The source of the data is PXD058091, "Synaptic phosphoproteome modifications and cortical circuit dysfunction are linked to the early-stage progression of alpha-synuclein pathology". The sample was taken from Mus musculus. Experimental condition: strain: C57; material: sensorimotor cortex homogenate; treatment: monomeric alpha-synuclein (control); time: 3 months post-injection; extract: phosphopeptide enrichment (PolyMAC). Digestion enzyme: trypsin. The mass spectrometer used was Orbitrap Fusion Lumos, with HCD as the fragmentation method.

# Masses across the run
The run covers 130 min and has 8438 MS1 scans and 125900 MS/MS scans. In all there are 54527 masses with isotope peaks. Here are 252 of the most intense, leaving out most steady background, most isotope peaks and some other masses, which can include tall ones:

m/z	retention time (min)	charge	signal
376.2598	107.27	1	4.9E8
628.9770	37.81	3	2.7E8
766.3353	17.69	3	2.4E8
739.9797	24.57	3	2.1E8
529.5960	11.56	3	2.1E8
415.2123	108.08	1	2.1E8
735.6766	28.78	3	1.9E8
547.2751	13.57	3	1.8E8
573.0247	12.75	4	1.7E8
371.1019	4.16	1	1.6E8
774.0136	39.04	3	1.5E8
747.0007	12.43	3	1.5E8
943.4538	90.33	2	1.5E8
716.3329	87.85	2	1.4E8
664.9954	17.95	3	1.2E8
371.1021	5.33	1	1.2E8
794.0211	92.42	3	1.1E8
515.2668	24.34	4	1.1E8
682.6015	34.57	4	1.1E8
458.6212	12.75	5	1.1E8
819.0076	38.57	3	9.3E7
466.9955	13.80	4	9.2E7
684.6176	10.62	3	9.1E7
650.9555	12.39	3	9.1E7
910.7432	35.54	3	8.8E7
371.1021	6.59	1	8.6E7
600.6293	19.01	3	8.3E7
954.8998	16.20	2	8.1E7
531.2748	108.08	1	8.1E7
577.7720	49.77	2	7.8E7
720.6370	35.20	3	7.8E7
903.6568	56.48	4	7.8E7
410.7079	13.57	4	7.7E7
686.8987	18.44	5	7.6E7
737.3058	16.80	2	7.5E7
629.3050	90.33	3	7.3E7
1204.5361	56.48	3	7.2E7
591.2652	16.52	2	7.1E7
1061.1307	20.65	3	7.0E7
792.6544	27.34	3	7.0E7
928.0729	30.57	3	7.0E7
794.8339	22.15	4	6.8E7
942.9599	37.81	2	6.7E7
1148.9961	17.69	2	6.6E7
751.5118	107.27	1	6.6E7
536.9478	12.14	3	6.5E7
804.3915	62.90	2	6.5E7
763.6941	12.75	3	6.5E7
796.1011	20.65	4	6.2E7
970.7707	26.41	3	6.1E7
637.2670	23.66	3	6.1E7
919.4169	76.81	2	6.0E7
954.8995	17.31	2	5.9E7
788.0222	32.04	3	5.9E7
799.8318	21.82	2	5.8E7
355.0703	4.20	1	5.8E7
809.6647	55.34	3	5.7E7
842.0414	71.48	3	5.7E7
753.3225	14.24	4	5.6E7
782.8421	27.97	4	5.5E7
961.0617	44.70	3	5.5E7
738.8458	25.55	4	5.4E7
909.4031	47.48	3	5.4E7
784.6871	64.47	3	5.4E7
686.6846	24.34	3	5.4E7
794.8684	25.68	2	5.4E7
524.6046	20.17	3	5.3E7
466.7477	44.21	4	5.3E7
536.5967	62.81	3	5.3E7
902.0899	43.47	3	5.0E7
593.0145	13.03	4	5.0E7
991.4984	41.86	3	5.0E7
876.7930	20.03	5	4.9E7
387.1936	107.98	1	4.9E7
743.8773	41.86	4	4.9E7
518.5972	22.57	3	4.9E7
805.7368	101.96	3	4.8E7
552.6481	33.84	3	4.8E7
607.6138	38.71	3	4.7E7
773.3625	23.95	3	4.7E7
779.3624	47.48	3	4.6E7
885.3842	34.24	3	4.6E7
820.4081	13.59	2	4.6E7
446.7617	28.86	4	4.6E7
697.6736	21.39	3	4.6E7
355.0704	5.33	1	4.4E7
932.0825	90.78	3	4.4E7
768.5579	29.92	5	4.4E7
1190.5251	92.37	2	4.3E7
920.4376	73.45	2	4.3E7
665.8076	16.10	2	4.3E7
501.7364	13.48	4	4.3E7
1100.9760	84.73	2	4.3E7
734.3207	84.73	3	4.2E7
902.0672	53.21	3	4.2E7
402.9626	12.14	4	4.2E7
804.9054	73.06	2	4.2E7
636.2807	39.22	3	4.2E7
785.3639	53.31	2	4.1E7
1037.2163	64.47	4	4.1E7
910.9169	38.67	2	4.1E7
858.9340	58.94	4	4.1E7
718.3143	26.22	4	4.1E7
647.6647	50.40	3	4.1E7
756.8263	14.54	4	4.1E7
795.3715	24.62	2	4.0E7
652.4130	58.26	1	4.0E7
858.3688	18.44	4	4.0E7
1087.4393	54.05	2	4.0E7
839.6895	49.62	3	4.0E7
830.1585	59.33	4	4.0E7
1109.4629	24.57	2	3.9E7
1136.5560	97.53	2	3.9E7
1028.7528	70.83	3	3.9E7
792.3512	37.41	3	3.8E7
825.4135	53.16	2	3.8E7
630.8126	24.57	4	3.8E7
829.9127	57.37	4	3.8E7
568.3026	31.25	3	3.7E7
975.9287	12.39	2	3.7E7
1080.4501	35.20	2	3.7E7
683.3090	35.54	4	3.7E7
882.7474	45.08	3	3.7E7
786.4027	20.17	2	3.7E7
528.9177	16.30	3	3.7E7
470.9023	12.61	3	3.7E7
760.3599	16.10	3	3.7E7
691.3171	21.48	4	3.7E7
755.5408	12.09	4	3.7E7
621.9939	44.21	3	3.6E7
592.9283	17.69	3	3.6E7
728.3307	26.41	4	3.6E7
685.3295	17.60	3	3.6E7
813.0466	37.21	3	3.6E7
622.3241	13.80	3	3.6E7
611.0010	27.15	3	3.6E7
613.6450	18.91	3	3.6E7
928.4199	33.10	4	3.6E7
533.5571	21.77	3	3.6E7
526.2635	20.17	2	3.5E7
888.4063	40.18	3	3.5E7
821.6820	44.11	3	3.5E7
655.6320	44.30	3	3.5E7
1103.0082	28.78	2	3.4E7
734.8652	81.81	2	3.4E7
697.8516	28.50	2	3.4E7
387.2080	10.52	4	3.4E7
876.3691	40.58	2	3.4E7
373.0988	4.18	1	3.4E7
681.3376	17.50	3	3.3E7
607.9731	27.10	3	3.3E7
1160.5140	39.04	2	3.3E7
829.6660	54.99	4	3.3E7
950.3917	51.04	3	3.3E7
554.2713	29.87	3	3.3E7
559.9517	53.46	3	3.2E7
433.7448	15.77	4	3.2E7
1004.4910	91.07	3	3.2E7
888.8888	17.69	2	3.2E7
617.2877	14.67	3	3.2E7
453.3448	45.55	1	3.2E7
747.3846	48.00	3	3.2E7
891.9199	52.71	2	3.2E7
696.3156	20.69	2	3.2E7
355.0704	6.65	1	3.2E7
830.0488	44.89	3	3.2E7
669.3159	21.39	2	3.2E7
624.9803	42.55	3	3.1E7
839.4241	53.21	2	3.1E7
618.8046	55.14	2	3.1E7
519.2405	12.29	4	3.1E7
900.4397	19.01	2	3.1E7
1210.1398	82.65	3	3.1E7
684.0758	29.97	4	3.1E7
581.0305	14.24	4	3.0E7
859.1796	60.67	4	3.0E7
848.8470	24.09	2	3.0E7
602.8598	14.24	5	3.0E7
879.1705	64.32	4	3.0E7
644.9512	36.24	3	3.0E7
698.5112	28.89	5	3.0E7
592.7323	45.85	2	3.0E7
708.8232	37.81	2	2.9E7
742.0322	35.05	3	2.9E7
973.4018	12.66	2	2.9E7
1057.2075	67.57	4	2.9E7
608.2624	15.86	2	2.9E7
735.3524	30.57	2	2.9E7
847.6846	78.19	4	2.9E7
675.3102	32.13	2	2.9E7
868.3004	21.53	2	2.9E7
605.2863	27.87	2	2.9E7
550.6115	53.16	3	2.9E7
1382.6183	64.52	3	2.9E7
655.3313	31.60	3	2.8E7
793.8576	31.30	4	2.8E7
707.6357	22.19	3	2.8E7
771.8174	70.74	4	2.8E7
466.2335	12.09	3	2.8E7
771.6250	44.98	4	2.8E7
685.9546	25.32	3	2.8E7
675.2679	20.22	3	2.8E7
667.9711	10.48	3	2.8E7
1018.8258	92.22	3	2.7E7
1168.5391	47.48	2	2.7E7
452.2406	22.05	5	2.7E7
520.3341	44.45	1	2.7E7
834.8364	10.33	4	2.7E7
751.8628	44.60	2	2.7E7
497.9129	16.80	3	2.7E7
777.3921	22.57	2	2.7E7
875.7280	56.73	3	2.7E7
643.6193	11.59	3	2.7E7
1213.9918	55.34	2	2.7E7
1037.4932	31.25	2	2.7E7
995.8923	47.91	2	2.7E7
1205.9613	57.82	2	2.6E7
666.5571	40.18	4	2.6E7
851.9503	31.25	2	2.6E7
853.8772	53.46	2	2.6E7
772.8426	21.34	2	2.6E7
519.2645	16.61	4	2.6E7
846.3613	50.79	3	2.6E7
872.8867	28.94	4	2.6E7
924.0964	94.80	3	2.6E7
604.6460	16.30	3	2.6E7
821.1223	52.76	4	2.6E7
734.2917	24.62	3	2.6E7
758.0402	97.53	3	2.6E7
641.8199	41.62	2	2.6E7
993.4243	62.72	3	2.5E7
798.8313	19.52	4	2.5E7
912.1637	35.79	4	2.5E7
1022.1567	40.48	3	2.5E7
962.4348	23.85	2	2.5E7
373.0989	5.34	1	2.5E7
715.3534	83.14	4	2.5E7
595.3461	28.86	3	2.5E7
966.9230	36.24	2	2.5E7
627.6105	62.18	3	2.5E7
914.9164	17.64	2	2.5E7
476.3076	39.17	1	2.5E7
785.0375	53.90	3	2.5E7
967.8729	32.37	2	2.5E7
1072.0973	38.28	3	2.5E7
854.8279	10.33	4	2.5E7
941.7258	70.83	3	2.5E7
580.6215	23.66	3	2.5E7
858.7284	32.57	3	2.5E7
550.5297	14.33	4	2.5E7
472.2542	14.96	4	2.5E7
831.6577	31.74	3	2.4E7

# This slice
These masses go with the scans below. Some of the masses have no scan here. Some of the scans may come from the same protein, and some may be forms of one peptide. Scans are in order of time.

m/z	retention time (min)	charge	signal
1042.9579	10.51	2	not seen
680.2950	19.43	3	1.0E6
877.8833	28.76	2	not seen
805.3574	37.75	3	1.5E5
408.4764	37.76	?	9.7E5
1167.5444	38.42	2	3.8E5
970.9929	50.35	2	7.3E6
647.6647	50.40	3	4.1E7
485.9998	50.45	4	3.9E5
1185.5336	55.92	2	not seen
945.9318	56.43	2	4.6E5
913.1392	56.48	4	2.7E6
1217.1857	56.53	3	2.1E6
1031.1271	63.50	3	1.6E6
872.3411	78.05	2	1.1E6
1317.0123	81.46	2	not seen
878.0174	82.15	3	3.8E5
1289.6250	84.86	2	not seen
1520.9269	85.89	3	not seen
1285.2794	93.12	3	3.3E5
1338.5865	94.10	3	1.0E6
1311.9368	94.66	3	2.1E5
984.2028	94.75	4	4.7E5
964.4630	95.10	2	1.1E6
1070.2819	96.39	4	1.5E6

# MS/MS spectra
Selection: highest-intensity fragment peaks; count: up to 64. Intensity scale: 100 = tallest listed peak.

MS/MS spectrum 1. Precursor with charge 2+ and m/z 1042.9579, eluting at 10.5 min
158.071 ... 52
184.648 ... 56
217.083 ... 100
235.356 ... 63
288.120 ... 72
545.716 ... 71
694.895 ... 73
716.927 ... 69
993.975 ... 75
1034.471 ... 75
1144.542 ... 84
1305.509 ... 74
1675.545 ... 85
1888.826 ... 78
First choice: TDAQKTES[Phospho]PAEGKEQEEK
Probability: 50%
Runners-up: TDAQKT[Phospho]ESPAEGKEQEEK - 10%
The peaks do not settle the modification site.
Protein: Matrin-3 (Matr3, Q8K310), if the peptide is right
Interpreted peaks (top candidate):
ion	m/z
y10	1144.542
b2	217.083
b3	288.120
parent-H3PO4++	993.975

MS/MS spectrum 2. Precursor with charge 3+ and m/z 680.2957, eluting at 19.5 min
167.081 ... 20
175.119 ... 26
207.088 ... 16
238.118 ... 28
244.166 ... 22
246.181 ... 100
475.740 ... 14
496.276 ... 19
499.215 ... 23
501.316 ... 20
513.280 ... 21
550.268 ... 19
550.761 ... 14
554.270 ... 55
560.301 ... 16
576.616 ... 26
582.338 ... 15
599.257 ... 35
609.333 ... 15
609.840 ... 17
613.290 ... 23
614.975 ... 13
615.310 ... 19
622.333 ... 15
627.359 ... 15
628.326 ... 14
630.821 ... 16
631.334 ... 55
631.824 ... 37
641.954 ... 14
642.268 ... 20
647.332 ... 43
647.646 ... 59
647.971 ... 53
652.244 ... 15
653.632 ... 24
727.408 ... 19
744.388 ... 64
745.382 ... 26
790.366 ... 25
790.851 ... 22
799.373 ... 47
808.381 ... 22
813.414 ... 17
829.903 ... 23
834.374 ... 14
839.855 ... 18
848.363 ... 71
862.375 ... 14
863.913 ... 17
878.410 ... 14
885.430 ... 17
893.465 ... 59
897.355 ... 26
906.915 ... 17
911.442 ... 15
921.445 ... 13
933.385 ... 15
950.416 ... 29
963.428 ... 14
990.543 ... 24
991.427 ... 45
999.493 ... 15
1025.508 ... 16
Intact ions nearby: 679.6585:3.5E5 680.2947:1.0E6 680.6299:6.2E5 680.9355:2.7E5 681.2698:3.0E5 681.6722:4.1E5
First choice: AGEARS[Phospho]PLEHS[Phospho]PSQADVK
Probability: 99%
Protein: Voltage-gated delayed rectifier potassium channel KCNH5 (Kcnh5, Q920E3)
Interpreted peaks:
ion	m/z
y2	246.181
y5	560.301
y6	647.332
y7	744.388
b6	652.244
b8	862.375
b9	991.427
b16++	897.355
y8-H3PO4	813.414
y9-H3PO4++	475.740
y16-H3PO4++	906.915
b6-H3PO4	554.270
b9-H3PO4	893.465
b11-H3PO4++	599.257
b15-H3PO4++	790.851
b16-H3PO4++	848.363
a9	963.428
parent-H3PO4+++	647.646
int. PSQAD	499.215

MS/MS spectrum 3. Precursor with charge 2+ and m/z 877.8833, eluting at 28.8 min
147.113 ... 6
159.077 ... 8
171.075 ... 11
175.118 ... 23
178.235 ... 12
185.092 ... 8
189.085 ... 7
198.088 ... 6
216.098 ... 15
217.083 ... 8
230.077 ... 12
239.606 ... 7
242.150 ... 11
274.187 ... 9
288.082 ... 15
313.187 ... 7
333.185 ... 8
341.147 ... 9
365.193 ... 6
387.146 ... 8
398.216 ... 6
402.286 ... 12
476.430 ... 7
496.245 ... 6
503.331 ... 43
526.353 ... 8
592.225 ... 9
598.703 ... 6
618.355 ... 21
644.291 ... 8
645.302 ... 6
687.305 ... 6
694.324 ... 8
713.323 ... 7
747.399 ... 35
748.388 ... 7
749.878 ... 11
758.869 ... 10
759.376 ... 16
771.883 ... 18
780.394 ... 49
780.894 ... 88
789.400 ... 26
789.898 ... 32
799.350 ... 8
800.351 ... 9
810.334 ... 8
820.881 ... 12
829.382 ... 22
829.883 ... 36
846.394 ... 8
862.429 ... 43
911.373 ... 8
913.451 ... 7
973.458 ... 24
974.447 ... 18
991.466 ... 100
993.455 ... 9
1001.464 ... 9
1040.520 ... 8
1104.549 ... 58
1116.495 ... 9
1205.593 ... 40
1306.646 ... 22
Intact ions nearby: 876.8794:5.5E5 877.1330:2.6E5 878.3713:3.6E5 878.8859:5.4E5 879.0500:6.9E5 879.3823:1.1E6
First choice: no confident match

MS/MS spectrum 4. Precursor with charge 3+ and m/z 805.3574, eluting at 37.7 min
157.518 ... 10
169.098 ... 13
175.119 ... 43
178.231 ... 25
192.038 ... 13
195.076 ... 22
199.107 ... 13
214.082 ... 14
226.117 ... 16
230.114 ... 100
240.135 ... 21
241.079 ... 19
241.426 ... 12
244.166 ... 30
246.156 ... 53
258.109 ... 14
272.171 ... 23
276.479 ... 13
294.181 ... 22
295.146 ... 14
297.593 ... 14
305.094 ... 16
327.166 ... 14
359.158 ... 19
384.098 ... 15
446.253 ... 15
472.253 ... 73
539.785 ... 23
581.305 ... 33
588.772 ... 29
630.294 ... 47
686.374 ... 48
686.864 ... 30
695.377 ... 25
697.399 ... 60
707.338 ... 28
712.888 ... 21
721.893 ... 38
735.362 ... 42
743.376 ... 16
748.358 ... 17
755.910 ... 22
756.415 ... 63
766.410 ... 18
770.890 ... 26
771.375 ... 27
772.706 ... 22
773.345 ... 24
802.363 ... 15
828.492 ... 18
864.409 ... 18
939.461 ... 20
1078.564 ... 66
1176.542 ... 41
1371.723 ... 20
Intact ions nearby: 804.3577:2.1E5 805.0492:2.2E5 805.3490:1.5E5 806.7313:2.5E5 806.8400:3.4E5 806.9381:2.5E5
First choice: TQESC[Carbamidomethyl]GIAPLT[Phospho]PSQS[Phospho]PKPEAR
Probability: 98%
Protein: Heat shock 70 kDa protein 12B (Hspa12b, Q9CZJ2)
Interpreted peaks:
ion	m/z
y1	175.119
y2	246.156
y4	472.253
y6	697.399
y7	864.409
y10	1176.542
y10++	588.772
b2	230.114
b3	359.158
y10-H3PO4	1078.564
y10-H3PO4++	539.785
y11-H3PO4++	630.294
y13-H3PO4++	735.362
y14-H3PO4++	770.890
int. AP	169.098
int. QE	258.109
int. SC[Carbamidomethyl]G	305.094

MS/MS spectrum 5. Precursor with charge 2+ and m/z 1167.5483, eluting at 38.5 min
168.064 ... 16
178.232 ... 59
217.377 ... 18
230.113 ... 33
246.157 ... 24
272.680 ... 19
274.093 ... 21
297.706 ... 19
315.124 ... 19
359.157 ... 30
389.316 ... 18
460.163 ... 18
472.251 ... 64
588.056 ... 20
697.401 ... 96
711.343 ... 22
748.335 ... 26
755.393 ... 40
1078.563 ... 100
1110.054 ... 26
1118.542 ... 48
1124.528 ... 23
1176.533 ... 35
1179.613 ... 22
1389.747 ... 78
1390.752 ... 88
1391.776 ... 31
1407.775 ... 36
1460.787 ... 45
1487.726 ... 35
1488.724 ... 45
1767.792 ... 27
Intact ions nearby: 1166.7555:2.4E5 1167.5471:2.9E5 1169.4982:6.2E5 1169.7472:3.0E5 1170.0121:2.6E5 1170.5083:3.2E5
Relative to scan 4, this peptide measures about 79.97 Da lighter. The peaks in common include scan 4's b2, b3, y2, y4, y6 and y10.
First choice: TQESC[Carbamidomethyl]GIAPLTPSQS[Phospho]PKPEAR
Probability: 80%
Runners-up: TQESC[Carbamidomethyl]GIAPLTPS[Phospho]QSPKPEAR - 10%
The peaks do not settle the modification site.
Protein: Heat shock 70 kDa protein 12B (Hspa12b, Q9CZJ2)
Interpreted peaks (top candidate):
ion	m/z
y2	246.157
y4	472.251
y6	697.401
y10	1176.533
y13	1487.726
b2	230.113
b3	359.157
y10-H3PO4	1078.563
y11-H3PO4	1179.613
y13-H3PO4	1389.747
y14-H3PO4	1460.787
parent-H3PO4++	1118.542
y13-H3PO4 isotope	1390.752
y13 isotope	1488.724

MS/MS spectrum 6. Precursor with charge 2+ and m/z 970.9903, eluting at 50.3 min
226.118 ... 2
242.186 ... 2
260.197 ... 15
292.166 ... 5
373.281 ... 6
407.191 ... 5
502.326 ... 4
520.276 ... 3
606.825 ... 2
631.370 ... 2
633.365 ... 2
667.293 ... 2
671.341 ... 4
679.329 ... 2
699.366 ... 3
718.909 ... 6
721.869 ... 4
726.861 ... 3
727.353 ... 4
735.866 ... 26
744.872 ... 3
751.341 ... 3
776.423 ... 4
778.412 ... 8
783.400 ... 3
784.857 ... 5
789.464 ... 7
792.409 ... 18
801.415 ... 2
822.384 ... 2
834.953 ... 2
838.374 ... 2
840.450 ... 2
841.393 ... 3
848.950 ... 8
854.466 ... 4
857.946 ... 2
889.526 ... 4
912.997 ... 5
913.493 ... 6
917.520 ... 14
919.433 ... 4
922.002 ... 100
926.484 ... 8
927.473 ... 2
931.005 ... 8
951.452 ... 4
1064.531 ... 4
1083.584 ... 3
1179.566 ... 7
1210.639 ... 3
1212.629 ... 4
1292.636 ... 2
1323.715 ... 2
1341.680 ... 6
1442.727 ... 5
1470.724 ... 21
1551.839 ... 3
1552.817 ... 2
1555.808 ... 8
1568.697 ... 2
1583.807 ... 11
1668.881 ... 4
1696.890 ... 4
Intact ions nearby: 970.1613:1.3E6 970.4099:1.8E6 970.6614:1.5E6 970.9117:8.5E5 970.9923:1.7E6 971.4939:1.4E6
First choice: YKDIIRQPS[Phospho]EEEIIK
Probability: 99%
Protein: Astrocytic phosphoprotein PEA-15 (Pea15, Q62048)
Interpreted peaks:
ion	m/z
y2	260.197
y3	373.281
y4	502.326
y5	631.370
b2	292.166
b3	407.191
b4	520.276
b5	633.365
b6	789.464
b7	917.520
b12	1568.697
b12++	784.857
b13++	841.393
y2-H2O	242.186
y8-H3PO4	926.484
y10-H3PO4	1210.639
y11-H3PO4	1323.715
y12-H3PO4++	718.909
y13-H3PO4	1551.839
y13-H3PO4++	776.423
b9-H3PO4	1083.584
b10-H3PO4	1212.629
b10-H3PO4++	606.825
b11-H3PO4	1341.680
b11-H3PO4++	671.341
b12-H3PO4	1470.724
b12-H3PO4++	735.866
b13-H3PO4	1583.807
b13-H3PO4++	792.409
b14-H3PO4	1696.890
b14-H3PO4++	848.950
a7	889.526
parent-H3PO4++	922.002
int. QP	226.118

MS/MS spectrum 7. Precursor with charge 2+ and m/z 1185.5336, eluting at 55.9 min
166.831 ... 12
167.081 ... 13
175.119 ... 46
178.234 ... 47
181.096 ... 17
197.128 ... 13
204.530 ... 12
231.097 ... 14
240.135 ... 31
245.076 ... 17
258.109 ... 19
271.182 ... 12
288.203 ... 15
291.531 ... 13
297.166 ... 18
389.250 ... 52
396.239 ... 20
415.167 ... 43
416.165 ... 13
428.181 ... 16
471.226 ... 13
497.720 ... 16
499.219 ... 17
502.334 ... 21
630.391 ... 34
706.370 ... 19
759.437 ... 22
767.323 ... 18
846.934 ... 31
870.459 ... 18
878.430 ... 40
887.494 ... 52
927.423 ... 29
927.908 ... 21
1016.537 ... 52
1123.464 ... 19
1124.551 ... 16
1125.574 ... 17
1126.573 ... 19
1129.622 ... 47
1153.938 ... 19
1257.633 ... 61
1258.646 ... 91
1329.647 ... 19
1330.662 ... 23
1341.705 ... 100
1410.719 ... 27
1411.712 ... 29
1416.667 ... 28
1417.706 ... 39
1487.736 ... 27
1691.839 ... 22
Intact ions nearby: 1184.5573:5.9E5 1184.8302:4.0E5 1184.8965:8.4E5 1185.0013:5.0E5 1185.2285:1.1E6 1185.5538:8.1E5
First choice: ETTGGAPTM[Oxidation]S[Phospho]PDLEQEQLTIR
Probability: 95%
Protein: Reticulon-3 (Rtn3, Q9ES97)
Interpreted peaks:
ion	m/z
y1	175.119
y2	288.203
y3	389.250
y4	502.334
y5	630.391
y6	759.437
y7	887.494
y8	1016.537
y9	1129.622
y11	1341.705
y15++	927.423
b2	231.097
y7-NH3	870.459
y12-H3PO4	1410.719
y15-H3PO4++	878.430
b5-H2O	428.181
b6-H2O	499.219
int. EQ	258.109
y12-H3PO4 isotope	1411.712

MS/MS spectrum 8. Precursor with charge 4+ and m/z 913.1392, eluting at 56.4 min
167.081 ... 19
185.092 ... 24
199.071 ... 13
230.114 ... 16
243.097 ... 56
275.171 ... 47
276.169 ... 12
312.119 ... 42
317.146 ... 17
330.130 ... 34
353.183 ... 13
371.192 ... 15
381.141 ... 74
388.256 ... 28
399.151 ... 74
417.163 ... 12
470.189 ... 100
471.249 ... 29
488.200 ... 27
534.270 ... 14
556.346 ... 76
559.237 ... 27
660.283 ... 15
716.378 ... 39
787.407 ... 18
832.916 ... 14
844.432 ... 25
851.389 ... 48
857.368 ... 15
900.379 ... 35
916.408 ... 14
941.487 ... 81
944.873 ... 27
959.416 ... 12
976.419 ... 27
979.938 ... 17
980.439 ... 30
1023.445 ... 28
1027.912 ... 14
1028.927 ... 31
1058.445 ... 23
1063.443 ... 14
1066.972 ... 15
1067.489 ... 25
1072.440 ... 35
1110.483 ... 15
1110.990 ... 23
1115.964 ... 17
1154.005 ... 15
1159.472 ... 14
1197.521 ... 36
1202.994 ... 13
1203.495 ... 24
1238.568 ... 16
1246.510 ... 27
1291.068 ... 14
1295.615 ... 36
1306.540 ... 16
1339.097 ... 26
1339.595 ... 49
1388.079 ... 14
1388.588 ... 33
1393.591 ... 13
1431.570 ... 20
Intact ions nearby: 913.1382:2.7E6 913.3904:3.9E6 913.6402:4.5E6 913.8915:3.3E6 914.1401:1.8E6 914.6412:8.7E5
First choice: AESSAATQS[Phospho]PSVSSSSSGAEPSALGGGGGS[Phospho]PGAC[Carbamidomethyl]PALGAK
Probability: 35%
Runners-up: AESS[Phospho]AATQSPSVSSSSSGAEPSALGGGGGS[Phospho]PGAC[Carbamidomethyl]PALGAK - 5%
The peaks do not settle the modification site.
Protein: Reticulon-3 (Rtn3, Q9ES97), if the peptide is right
Interpreted peaks (top candidate):
ion	m/z
y3	275.171
y4	388.256
y6	556.346
y7	716.378
y8	787.407
y9	844.432
y10	941.487
y10++	471.249
y16	1393.591
y12-H3PO4++	534.270
y15-NH3++	660.283
y16-H3PO4	1295.615
int. SAA	230.114
int. SSAA	317.146
int. PSVS	371.192

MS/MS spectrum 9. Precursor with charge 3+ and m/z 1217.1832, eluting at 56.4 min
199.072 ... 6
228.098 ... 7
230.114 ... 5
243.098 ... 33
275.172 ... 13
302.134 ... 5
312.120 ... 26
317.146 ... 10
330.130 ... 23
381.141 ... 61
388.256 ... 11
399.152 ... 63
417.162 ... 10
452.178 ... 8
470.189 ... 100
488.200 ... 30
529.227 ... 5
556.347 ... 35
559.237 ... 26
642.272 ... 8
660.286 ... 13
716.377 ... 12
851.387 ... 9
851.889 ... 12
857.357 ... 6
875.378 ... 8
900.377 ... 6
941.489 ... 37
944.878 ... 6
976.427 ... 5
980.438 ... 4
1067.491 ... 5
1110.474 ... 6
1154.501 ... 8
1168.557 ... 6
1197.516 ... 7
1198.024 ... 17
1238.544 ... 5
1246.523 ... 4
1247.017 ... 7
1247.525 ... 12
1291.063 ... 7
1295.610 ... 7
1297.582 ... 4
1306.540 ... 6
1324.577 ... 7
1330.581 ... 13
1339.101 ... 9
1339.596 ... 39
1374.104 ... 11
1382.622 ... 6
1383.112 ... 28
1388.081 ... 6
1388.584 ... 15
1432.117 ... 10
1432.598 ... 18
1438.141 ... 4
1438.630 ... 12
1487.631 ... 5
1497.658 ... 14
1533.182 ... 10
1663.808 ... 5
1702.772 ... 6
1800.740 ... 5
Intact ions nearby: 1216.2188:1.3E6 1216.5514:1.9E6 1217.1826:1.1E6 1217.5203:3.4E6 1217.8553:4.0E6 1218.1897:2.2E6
First choice: AESSAATQS[Phospho]PSVSSSSSGAEPSALGGGGGS[Phospho]PGAC[Carbamidomethyl]PALGAK
Probability: 30%
Runners-up: AESS[Phospho]AATQSPSVSSSSSGAEPSALGGGGGS[Phospho]PGAC[Carbamidomethyl]PALGAK - 10%; AESSAAT[Phospho]QSPSVSSSSSGAEPSALGGGGGS[Phospho]PGAC[Carbamidomethyl]PALGAK - 10%; AES[Phospho]SAATQSPSVSSSSSGAEPSALGGGGGS[Phospho]PGAC[Carbamidomethyl]PALGAK - 5%
The peaks do not settle the modification site.
Protein: Reticulon-3 (Rtn3, Q9ES97), if the peptide is right
Interpreted peaks (top candidate):
ion	m/z
y3	275.172
y4	388.256
y6	556.347
y7	716.377
y10	941.489
y16-H3PO4	1295.610

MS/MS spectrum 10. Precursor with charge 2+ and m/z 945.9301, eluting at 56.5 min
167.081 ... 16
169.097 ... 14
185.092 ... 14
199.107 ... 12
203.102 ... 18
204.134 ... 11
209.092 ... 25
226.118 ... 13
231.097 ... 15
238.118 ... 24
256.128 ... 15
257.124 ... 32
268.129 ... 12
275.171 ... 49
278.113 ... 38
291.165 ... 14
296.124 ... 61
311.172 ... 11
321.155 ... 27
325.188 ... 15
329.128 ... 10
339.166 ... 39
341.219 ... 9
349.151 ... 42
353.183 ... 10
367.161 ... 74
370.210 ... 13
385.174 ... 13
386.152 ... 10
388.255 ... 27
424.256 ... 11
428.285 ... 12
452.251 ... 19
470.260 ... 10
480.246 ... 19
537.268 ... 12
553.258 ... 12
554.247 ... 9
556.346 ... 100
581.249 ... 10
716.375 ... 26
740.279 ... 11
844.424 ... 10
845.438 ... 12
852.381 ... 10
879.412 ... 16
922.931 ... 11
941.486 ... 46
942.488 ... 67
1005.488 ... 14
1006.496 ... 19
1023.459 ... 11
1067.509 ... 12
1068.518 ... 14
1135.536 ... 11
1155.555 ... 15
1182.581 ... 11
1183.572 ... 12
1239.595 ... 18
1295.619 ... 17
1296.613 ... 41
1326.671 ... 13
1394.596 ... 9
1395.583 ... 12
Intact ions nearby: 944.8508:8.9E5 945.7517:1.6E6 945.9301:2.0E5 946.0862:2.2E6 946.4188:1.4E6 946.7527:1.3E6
First choice: EPSALGGGGGS[Phospho]PGAC[Carbamidomethyl]PALGAK
Probability: 90%
Protein: Reticulon-3 (Rtn3, Q9ES97)
Interpreted peaks:
ion	m/z
y3	275.171
y4	388.255
y6	556.346
y7	716.375
y10	941.486
b4	385.174
y16-H3PO4	1295.619
b2-H2O	209.092
b3-H2O	296.124
b4-H2O	367.161
b5-H2O	480.246
b6-H2O	537.268
b11-H3PO4	852.381
a2	199.107
int. PGA	226.118
int. PSA-H2O	238.118
int. PSA	256.128
int. AC[Carbamidomethyl]P	329.128
int. PGAC[Carbamidomethyl]	386.152

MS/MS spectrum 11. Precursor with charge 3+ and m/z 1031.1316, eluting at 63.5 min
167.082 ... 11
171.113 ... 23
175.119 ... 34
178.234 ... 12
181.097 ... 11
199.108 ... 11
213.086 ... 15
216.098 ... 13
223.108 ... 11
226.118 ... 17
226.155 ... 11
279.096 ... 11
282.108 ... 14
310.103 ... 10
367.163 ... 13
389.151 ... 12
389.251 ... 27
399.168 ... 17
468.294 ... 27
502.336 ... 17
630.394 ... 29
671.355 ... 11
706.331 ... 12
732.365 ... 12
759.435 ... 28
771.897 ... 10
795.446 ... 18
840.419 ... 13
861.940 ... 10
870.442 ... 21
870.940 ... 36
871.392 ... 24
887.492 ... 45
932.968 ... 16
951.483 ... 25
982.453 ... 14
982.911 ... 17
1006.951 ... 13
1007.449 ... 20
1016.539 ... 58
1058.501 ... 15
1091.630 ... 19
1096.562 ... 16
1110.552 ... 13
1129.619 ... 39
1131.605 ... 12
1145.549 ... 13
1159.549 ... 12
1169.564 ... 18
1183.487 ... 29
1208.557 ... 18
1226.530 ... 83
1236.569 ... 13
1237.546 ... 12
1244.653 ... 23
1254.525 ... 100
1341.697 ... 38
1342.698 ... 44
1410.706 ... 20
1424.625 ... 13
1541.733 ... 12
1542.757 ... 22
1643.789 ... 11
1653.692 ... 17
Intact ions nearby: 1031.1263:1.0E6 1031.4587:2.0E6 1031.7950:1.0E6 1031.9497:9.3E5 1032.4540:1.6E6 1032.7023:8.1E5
Compared with scan 7, this peptide measures about 721.32 Da heavier. The peaks in common include that scan's y3, y4, y5, y6, y7, y8, y9 and y11.
First choice: YSEDSRETTGGAPTMS[Phospho]PDLEQEQLTIR
Probability: 80%
Runners-up: YSEDSRETTGGAPT[Phospho]MSPDLEQEQLTIR - 10%
The peaks do not settle the modification site.
Protein: Reticulon-3 (Rtn3, Q9ES97)
Interpreted peaks (top candidate):
ion	m/z
y1	175.119
y3	389.251
y4	502.336
y5	630.394
y6	759.435
y7	887.492
y8	1016.539
y9	1129.619
y10	1244.653
y11	1341.697
y11++	671.355
b11	1183.487
b12	1254.525
y15-H3PO4++	870.442
a2	223.108
a12	1226.530
int. TGG	216.098
int. GAP	226.118
y15-H3PO4++ isotope	870.940
y11 isotope	1342.698

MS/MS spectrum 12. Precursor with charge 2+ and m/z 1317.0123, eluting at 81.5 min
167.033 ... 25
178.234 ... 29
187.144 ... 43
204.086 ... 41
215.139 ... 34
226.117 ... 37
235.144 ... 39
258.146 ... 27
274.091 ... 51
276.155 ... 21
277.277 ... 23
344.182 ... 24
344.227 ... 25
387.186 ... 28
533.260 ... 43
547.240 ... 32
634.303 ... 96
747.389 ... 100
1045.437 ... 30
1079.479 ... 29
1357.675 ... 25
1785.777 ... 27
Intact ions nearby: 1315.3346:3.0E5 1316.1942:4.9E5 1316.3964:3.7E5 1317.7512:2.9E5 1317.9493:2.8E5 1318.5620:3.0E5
First choice: YVEDTDGS[Phospho]S[Phospho]PEDLM[Oxidation]AVLTGAEEK as its M+1 isotope
Probability: 35%
Runners-up: YVEDT[Phospho]DGSS[Phospho]PEDLM[Oxidation]AVLTGAEEK as its M+1 isotope - 15%
The peaks do not settle the modification site.
Protein: Reticulon-3 (Rtn3, Q9ES97), if the peptide is right
Interpreted peaks (top candidate):
ion	m/z
y2	276.155
y5	533.260
y6	634.303
y7	747.389
y2-H2O	258.146
y3-H2O	387.186
a2	235.144
int. LT-CO	187.144
int. LT	215.139

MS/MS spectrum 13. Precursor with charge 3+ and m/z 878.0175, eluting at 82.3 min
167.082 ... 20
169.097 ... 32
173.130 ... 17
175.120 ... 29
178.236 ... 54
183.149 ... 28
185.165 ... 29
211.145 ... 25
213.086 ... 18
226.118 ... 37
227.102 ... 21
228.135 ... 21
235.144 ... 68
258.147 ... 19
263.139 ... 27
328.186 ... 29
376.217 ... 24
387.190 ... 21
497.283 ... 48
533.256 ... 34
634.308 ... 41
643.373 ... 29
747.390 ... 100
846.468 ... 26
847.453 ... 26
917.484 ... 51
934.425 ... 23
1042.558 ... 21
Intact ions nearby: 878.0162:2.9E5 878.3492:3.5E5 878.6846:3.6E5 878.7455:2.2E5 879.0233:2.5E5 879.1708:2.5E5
First choice: YVEDTDGS[Phospho]S[Phospho]PEDLM[Oxidation]AVLTGAEEK
Probability: 55%
Runners-up: YVEDT[Phospho]DGSS[Phospho]PEDLM[Oxidation]AVLTGAEEK - 25%; YVEDT[Phospho]DGS[Phospho]SPEDLM[Oxidation]AVLTGAEEK - 5%
The peaks do not settle the modification site.
Protein: Reticulon-3 (Rtn3, Q9ES97)
Interpreted peaks (top candidate):
ion	m/z
y5	533.256
y6	634.308
y7	747.390
y8	846.468
y9	917.484
b2	263.139
y2-H2O	258.147
y3-H2O	387.190
a2	235.144
int. PE	227.102

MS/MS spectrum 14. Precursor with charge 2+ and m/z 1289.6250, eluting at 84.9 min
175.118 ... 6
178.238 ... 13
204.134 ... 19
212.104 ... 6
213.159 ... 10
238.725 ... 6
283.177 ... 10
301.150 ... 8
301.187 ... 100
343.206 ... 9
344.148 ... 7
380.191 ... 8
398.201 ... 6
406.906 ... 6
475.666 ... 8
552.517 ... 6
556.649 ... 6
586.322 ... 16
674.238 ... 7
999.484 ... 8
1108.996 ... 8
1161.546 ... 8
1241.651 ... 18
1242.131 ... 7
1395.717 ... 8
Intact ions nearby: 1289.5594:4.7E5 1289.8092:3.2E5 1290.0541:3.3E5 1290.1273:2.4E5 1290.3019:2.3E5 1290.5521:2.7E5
First choice: VLT[Phospho]PTQVMNRPSSISWDGLDPGK
Probability: 15%
Runners-up: VLTPTQVMNRPSSIS[Phospho]WDGLDPGK - 15%; VLTPTQVMNRPSS[Phospho]ISWDGLDPGK - 15%; VLTPTQVMNRPS[Phospho]SISWDGLDPGK - 10%
The peaks do not settle the modification site.
Protein: Phosphatidylethanolamine-binding protein 1 (Pebp1, P70296), if the peptide is right
Interpreted peaks (top candidate):
ion	m/z
y2	204.134
y3	301.187
y6	586.322
b2	213.159
y3-H2O	283.177
y4-H2O	398.201

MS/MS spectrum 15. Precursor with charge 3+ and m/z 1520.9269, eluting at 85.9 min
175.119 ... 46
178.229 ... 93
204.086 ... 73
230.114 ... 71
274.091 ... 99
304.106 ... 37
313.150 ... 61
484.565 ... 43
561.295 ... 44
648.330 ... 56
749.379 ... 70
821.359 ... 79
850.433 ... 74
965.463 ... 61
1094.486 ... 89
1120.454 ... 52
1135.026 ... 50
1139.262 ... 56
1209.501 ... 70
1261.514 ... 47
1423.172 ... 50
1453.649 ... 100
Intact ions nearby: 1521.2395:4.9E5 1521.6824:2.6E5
First choice: no reliable match

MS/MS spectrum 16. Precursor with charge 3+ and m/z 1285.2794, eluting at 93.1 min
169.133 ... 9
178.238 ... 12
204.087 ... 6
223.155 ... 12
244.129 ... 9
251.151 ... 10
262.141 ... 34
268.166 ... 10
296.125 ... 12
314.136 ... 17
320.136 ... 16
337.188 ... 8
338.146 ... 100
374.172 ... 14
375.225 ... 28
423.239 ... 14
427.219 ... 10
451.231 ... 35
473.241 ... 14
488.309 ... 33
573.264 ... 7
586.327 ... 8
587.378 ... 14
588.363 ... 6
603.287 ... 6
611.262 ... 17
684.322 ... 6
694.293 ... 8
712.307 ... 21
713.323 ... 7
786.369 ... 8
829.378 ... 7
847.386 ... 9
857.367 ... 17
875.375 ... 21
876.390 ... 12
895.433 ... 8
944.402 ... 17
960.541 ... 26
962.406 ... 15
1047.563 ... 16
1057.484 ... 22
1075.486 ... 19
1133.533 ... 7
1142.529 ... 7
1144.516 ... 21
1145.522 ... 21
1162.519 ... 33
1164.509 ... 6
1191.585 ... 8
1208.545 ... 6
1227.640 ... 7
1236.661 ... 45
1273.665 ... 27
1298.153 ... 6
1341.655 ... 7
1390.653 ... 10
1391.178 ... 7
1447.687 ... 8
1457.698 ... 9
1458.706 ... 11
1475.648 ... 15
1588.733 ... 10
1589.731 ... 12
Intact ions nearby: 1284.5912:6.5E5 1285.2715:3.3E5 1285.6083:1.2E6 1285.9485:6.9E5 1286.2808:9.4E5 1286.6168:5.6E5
First choice: AEHIC[Carbamidomethyl]TYSLSPSELPVASVEKDS[Phospho]PESPFEVIIDK
Probability: 90%
Runners-up: AEHIC[Carbamidomethyl]TYSLSPSELPVAS[Phospho]VEKDSPESPFEVIIDK - 5%
The peaks do not settle the modification site.
Protein: Reticulon-3 (Rtn3, Q9ES97)
Interpreted peaks (top candidate):
ion	m/z
y2	262.141
y3	375.225
y4	488.309
y5	587.378
y8	960.541
y11	1273.665
b3	338.146
b4	451.231
b5	611.262
b6	712.307
b7	875.375
b8	962.406
b9	1075.486
b10	1162.519
b13	1475.648
b14	1588.733
y2-H2O	244.129
y7-H2O++	423.239
b3-H2O	320.136
b6-H2O	694.293
b7-H2O	857.367
b8-H2O	944.402
b9-H2O	1057.484
b10-H2O	1144.516
int. HI-CO	223.155
int. HI	251.151
int. PVA	268.166
int. PSE-H2O	296.125
int. PSE	314.136
int. PFE	374.172
int. PSEL	427.219
int. PFEV	473.241
int. PFEVI	586.327
b10-H2O isotope	1145.522
b14 isotope	1589.731

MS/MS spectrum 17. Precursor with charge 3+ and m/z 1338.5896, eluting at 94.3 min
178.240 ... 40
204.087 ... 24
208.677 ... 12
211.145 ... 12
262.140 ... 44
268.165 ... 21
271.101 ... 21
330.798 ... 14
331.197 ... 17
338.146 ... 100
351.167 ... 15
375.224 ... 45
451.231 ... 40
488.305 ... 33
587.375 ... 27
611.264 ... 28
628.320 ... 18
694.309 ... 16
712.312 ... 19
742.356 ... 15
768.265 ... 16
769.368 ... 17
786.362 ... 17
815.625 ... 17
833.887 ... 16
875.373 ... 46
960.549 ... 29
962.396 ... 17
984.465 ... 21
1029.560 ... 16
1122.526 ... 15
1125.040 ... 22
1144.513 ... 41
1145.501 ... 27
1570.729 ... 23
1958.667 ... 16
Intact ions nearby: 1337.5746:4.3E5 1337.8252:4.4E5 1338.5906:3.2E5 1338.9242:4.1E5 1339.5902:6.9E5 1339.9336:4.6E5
Compared with scan 16, this peptide measures about 159.93 Da heavier. Shared peaks include scan 16's b6, b7, b8, y2, y3, y4, y5 and y8.
First choice: AEHIC[Carbamidomethyl]TYSLS[Phospho]PSELPVASVEKDS[Phospho]PES[Phospho]PFEVIIDK
Probability: 55%
Runners-up: AEHIC[Carbamidomethyl]TYSLS[Phospho]PSELPVAS[Phospho]VEKDSPES[Phospho]PFEVIIDK - 15%; AEHIC[Carbamidomethyl]TYSLSPS[Phospho]ELPVASVEKDS[Phospho]PES[Phospho]PFEVIIDK - 10%
The peaks do not settle the modification site.
Protein: Reticulon-3 (Rtn3, Q9ES97), if the peptide is right
Interpreted peaks (top candidate):
ion	m/z
y2	262.140
y3	375.224
y4	488.305
y5	587.375
y8	960.549
b3	338.146
b4	451.231
b5	611.264
b6	712.312
b7	875.373
b8	962.396
y9-H3PO4	1029.560
y11-H3PO4++	628.320
b6-H2O	694.309
b10-H3PO4	1144.513
b14-H3PO4	1570.729
int. LP	211.145
int. PVA	268.165

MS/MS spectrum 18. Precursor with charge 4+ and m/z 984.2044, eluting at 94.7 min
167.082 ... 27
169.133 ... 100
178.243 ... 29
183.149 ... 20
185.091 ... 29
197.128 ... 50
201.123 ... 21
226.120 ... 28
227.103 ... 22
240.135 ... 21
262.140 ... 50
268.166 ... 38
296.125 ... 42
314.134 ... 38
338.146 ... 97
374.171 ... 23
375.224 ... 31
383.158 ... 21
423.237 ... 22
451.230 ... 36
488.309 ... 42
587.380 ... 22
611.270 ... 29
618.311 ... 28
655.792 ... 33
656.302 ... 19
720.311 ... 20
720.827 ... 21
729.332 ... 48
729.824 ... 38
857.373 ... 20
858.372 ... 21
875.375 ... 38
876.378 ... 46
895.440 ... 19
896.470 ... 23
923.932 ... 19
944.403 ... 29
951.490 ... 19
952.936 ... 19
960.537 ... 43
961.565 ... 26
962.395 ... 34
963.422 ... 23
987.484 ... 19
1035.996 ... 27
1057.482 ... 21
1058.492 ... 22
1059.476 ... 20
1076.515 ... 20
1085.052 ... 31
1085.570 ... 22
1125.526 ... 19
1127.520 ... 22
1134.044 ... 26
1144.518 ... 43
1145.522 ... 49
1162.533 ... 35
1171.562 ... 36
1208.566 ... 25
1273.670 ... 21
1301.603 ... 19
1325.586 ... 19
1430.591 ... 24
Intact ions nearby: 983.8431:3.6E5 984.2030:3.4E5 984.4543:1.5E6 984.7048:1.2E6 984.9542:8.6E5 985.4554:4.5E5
First choice: AEHIC[Carbamidomethyl]TYSLS[Phospho]PSELPVASVEKDS[Phospho]PESPFEVIIDK
Probability: 25%
Runners-up: AEHIC[Carbamidomethyl]TYSLS[Phospho]PSELPVAS[Phospho]VEKDSPESPFEVIIDK - 20%; AEHIC[Carbamidomethyl]TYSLSPS[Phospho]ELPVASVEKDS[Phospho]PESPFEVIIDK - 10%; AEHIC[Carbamidomethyl]TYSLS[Phospho]PS[Phospho]ELPVASVEKDSPESPFEVIIDK - 5%
The peaks do not settle the modification site.
Protein: Reticulon-3 (Rtn3, Q9ES97), if the peptide is right
Interpreted peaks (top candidate):
ion	m/z
y2	262.140
y3	375.224
y4	488.309
y5	587.380
y8	960.537
y11	1273.670
y12++	720.827
b3	338.146
b4	451.230
b4++	226.120
b5	611.270
b7	875.375
b8	962.395
y7-H2O++	423.237
y19-NH3++	1076.515
b7-H2O	857.373
b8-H2O	944.403
b9-H2O	1057.482
b10-H3PO4	1144.518
b13-H3PO4++	729.332
int. PVA	268.166
int. PSE-H2O	296.125
int. PSE	314.134
int. PFE	374.171
b7-H2O isotope	858.372
b9-H2O isotope	1058.492
b10-H3PO4 isotope	1145.522

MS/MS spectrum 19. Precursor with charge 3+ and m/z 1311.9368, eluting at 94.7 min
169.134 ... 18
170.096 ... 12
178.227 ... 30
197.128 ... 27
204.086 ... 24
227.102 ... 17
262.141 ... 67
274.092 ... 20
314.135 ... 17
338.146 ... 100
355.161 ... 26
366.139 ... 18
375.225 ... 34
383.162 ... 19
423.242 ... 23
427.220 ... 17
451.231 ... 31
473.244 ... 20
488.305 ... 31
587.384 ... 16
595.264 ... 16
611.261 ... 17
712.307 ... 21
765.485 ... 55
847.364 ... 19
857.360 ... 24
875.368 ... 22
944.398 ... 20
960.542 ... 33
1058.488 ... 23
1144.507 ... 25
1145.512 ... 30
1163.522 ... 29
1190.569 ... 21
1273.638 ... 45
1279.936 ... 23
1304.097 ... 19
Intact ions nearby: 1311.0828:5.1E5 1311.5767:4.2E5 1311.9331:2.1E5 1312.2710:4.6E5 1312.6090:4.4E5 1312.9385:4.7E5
First choice: AEHIC[Carbamidomethyl]TYSLS[Phospho]PSELPVASVEKDSPES[Phospho]PFEVIIDK
Probability: 40%
Runners-up: AEHIC[Carbamidomethyl]TYSLS[Phospho]PSELPVASVEKDS[Phospho]PESPFEVIIDK - 15%; AEHIC[Carbamidomethyl]TYSLSPSELPVASVEKDS[Phospho]PES[Phospho]PFEVIIDK - 10%; AEHIC[Carbamidomethyl]TYS[Phospho]LSPSELPVASVEKDSPES[Phospho]PFEVIIDK - 5%
The peaks do not settle the modification site.
Protein: Reticulon-3 (Rtn3, Q9ES97), if the peptide is right
Interpreted peaks (top candidate):
ion	m/z
y2	262.141
y3	375.225
y4	488.305
y5	587.384
y8	960.542
b3	338.146
b4	451.231
b5	611.261
b6	712.307
b7	875.368
y7-H2O++	423.242
b7-H2O	857.360
b8-H2O	944.398
b10-H3PO4	1144.507
int. PV-CO	169.134
int. PV	197.128
int. PE	227.102
int. PSE	314.135
int. PSEL	427.220
b10-H3PO4 isotope	1145.512

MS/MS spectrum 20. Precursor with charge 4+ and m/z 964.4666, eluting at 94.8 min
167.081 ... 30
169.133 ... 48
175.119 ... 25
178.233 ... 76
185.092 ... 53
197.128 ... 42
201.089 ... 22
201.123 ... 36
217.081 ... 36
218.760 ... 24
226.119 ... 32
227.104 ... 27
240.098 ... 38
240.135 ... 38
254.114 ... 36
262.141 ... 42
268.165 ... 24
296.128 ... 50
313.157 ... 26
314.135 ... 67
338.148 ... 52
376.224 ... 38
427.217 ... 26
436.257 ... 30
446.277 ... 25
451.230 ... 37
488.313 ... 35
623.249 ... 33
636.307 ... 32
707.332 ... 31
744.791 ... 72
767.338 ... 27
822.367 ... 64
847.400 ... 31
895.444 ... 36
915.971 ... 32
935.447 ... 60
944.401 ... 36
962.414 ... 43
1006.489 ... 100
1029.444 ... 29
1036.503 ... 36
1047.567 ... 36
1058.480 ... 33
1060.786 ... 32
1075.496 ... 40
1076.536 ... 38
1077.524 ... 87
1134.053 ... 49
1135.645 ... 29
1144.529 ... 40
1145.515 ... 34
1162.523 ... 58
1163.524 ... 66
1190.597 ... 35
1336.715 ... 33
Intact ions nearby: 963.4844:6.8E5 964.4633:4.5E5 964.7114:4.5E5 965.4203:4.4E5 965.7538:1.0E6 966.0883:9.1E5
First choice: AEHIC[Carbamidomethyl]TYSLSPSELPVASVEKDS[Phospho]PESPFEVIIDK as its M+1 isotope
Probability: 35%
Runners-up: AEHIC[Carbamidomethyl]TYSLSPS[Phospho]ELPVASVEKDSPESPFEVIIDK as its M+1 isotope - 25%; AEHIC[Carbamidomethyl]TYSLSPSELPVAS[Phospho]VEKDSPESPFEVIIDK as its M+1 isotope - 20%; AEHIC[Carbamidomethyl]TYSLSPSELPVASVEKDSPES[Phospho]PFEVIIDK as its M+1 isotope - 5%
The peaks do not settle the modification site.
Protein: Reticulon-3 (Rtn3, Q9ES97)
Interpreted peaks (top candidate):
ion	m/z
y2	262.141
y4	488.313
y9	1047.567
b2	201.089
b3	338.148
b4	451.230
b4++	226.119
b8	962.414
b9	1075.496
b10	1162.523
b8-H2O	944.401
b10-H2O	1144.529
int. PVA	268.165
int. PSE-H2O	296.128
int. PSE	314.135
b10 isotope	1163.524

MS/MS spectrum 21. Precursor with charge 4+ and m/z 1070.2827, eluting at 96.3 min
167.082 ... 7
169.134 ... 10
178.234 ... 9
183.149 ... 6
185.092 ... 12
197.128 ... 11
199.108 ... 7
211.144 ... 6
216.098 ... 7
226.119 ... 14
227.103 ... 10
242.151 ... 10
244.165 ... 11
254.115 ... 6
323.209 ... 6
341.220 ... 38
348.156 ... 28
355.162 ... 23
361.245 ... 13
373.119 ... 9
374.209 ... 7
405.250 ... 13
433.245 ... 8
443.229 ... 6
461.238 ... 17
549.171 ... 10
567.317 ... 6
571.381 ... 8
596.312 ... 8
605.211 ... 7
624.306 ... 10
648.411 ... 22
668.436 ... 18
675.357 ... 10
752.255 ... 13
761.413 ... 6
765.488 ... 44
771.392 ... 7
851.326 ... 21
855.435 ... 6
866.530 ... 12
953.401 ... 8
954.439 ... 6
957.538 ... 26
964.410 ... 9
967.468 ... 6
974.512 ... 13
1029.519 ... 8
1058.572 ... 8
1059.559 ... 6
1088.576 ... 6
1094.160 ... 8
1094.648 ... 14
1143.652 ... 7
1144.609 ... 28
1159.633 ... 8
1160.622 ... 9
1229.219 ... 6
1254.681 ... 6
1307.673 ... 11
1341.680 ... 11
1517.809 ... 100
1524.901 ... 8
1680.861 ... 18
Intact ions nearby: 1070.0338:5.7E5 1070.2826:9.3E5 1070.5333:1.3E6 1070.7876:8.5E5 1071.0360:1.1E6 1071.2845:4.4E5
First choice: DPC[Carbamidomethyl]SYEVLQASDIMDGPDPGAPVKLPC[Carbamidomethyl]LPVKLS[Phospho]PPLPPK
Probability: 60%
Protein: Phosphatase and actin regulator 1 (Phactr1, Q2M3X8), if the peptide is right
Interpreted peaks:
ion	m/z
y2	244.165
y3	341.220
y6	648.411
b3	373.119
b6	752.255
b7	851.326
b8	964.410
y3-H2O	323.209
y14-H3PO4	1524.901
y21-H3PO4++	1094.160
a2	185.092

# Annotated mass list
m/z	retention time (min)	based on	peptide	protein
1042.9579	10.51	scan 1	TDAQKTES[Phospho]PAEGKEQEEK (only a guess)	Matr3, if the peptide is right
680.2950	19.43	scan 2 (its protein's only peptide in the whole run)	AGEARS[Phospho]PLEHS[Phospho]PSQADVK	Kcnh5 (rests on one peptide)
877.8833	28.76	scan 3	no label	-
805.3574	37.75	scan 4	TQESC[Carbamidomethyl]GIAPLT[Phospho]PSQS[Phospho]PKPEAR	Hspa12b
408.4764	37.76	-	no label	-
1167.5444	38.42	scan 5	TQESC[Carbamidomethyl]GIAPLTPSQS[Phospho]PKPEAR (site uncertain)	Hspa12b
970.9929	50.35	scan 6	YKDIIRQPS[Phospho]EEEIIK	Pea15
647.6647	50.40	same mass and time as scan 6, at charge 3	YKDIIRQPS[Phospho]EEEIIK	Pea15
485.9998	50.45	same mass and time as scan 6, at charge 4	YKDIIRQPS[Phospho]EEEIIK	Pea15
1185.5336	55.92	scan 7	ETTGGAPTM[Oxidation]S[Phospho]PDLEQEQLTIR	Rtn3
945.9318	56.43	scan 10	EPSALGGGGGS[Phospho]PGAC[Carbamidomethyl]PALGAK	Rtn3
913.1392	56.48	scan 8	AESSAATQS[Phospho]PSVSSSSSGAEPSALGGGGGS[Phospho]PGAC[Carbamidomethyl]PALGAK (only a guess)	Rtn3, if the peptide is right
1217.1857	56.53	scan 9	AESSAATQS[Phospho]PSVSSSSSGAEPSALGGGGGS[Phospho]PGAC[Carbamidomethyl]PALGAK (only a guess)	Rtn3, if the peptide is right
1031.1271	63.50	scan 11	YSEDSRETTGGAPTMS[Phospho]PDLEQEQLTIR (site uncertain)	Rtn3
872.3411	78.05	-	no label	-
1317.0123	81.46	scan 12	YVEDTDGS[Phospho]S[Phospho]PEDLM[Oxidation]AVLTGAEEK as its M+1 isotope (only a guess)	Rtn3, if the peptide is right
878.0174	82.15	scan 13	YVEDTDGS[Phospho]S[Phospho]PEDLM[Oxidation]AVLTGAEEK (site uncertain)	Rtn3
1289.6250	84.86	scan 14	VLT[Phospho]PTQVMNRPSSISWDGLDPGK (only a guess)	Pebp1, if the peptide is right
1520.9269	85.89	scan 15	no label	-
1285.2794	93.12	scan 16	AEHIC[Carbamidomethyl]TYSLSPSELPVASVEKDS[Phospho]PESPFEVIIDK (site uncertain)	Rtn3
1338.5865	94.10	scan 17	AEHIC[Carbamidomethyl]TYSLS[Phospho]PSELPVASVEKDS[Phospho]PES[Phospho]PFEVIIDK (uncertain)	Rtn3, if the peptide is right
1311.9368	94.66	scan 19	AEHIC[Carbamidomethyl]TYSLS[Phospho]PSELPVASVEKDSPES[Phospho]PFEVIIDK (only a guess)	Rtn3, if the peptide is right
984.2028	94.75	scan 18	AEHIC[Carbamidomethyl]TYSLS[Phospho]PSELPVASVEKDS[Phospho]PESPFEVIIDK (only a guess)	Rtn3, if the peptide is right
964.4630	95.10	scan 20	AEHIC[Carbamidomethyl]TYSLSPSELPVASVEKDS[Phospho]PESPFEVIIDK as its M+1 isotope (site uncertain)	Rtn3
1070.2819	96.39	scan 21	DPC[Carbamidomethyl]SYEVLQASDIMDGPDPGAPVKLPC[Carbamidomethyl]LPVKLS[Phospho]PPLPPK (uncertain)	Phactr1, if the peptide is right

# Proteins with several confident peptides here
- Scans 7, 10, 11, 13, 16 and 20: 5 peptides of Reticulon-3 (Rtn3, Q9ES97). These scans cover residues 21-41, 208-241, 589-611 and 658-684 of its 964 residues. Scans 8, 9, 12, 17, 18 and 19 may belong here too.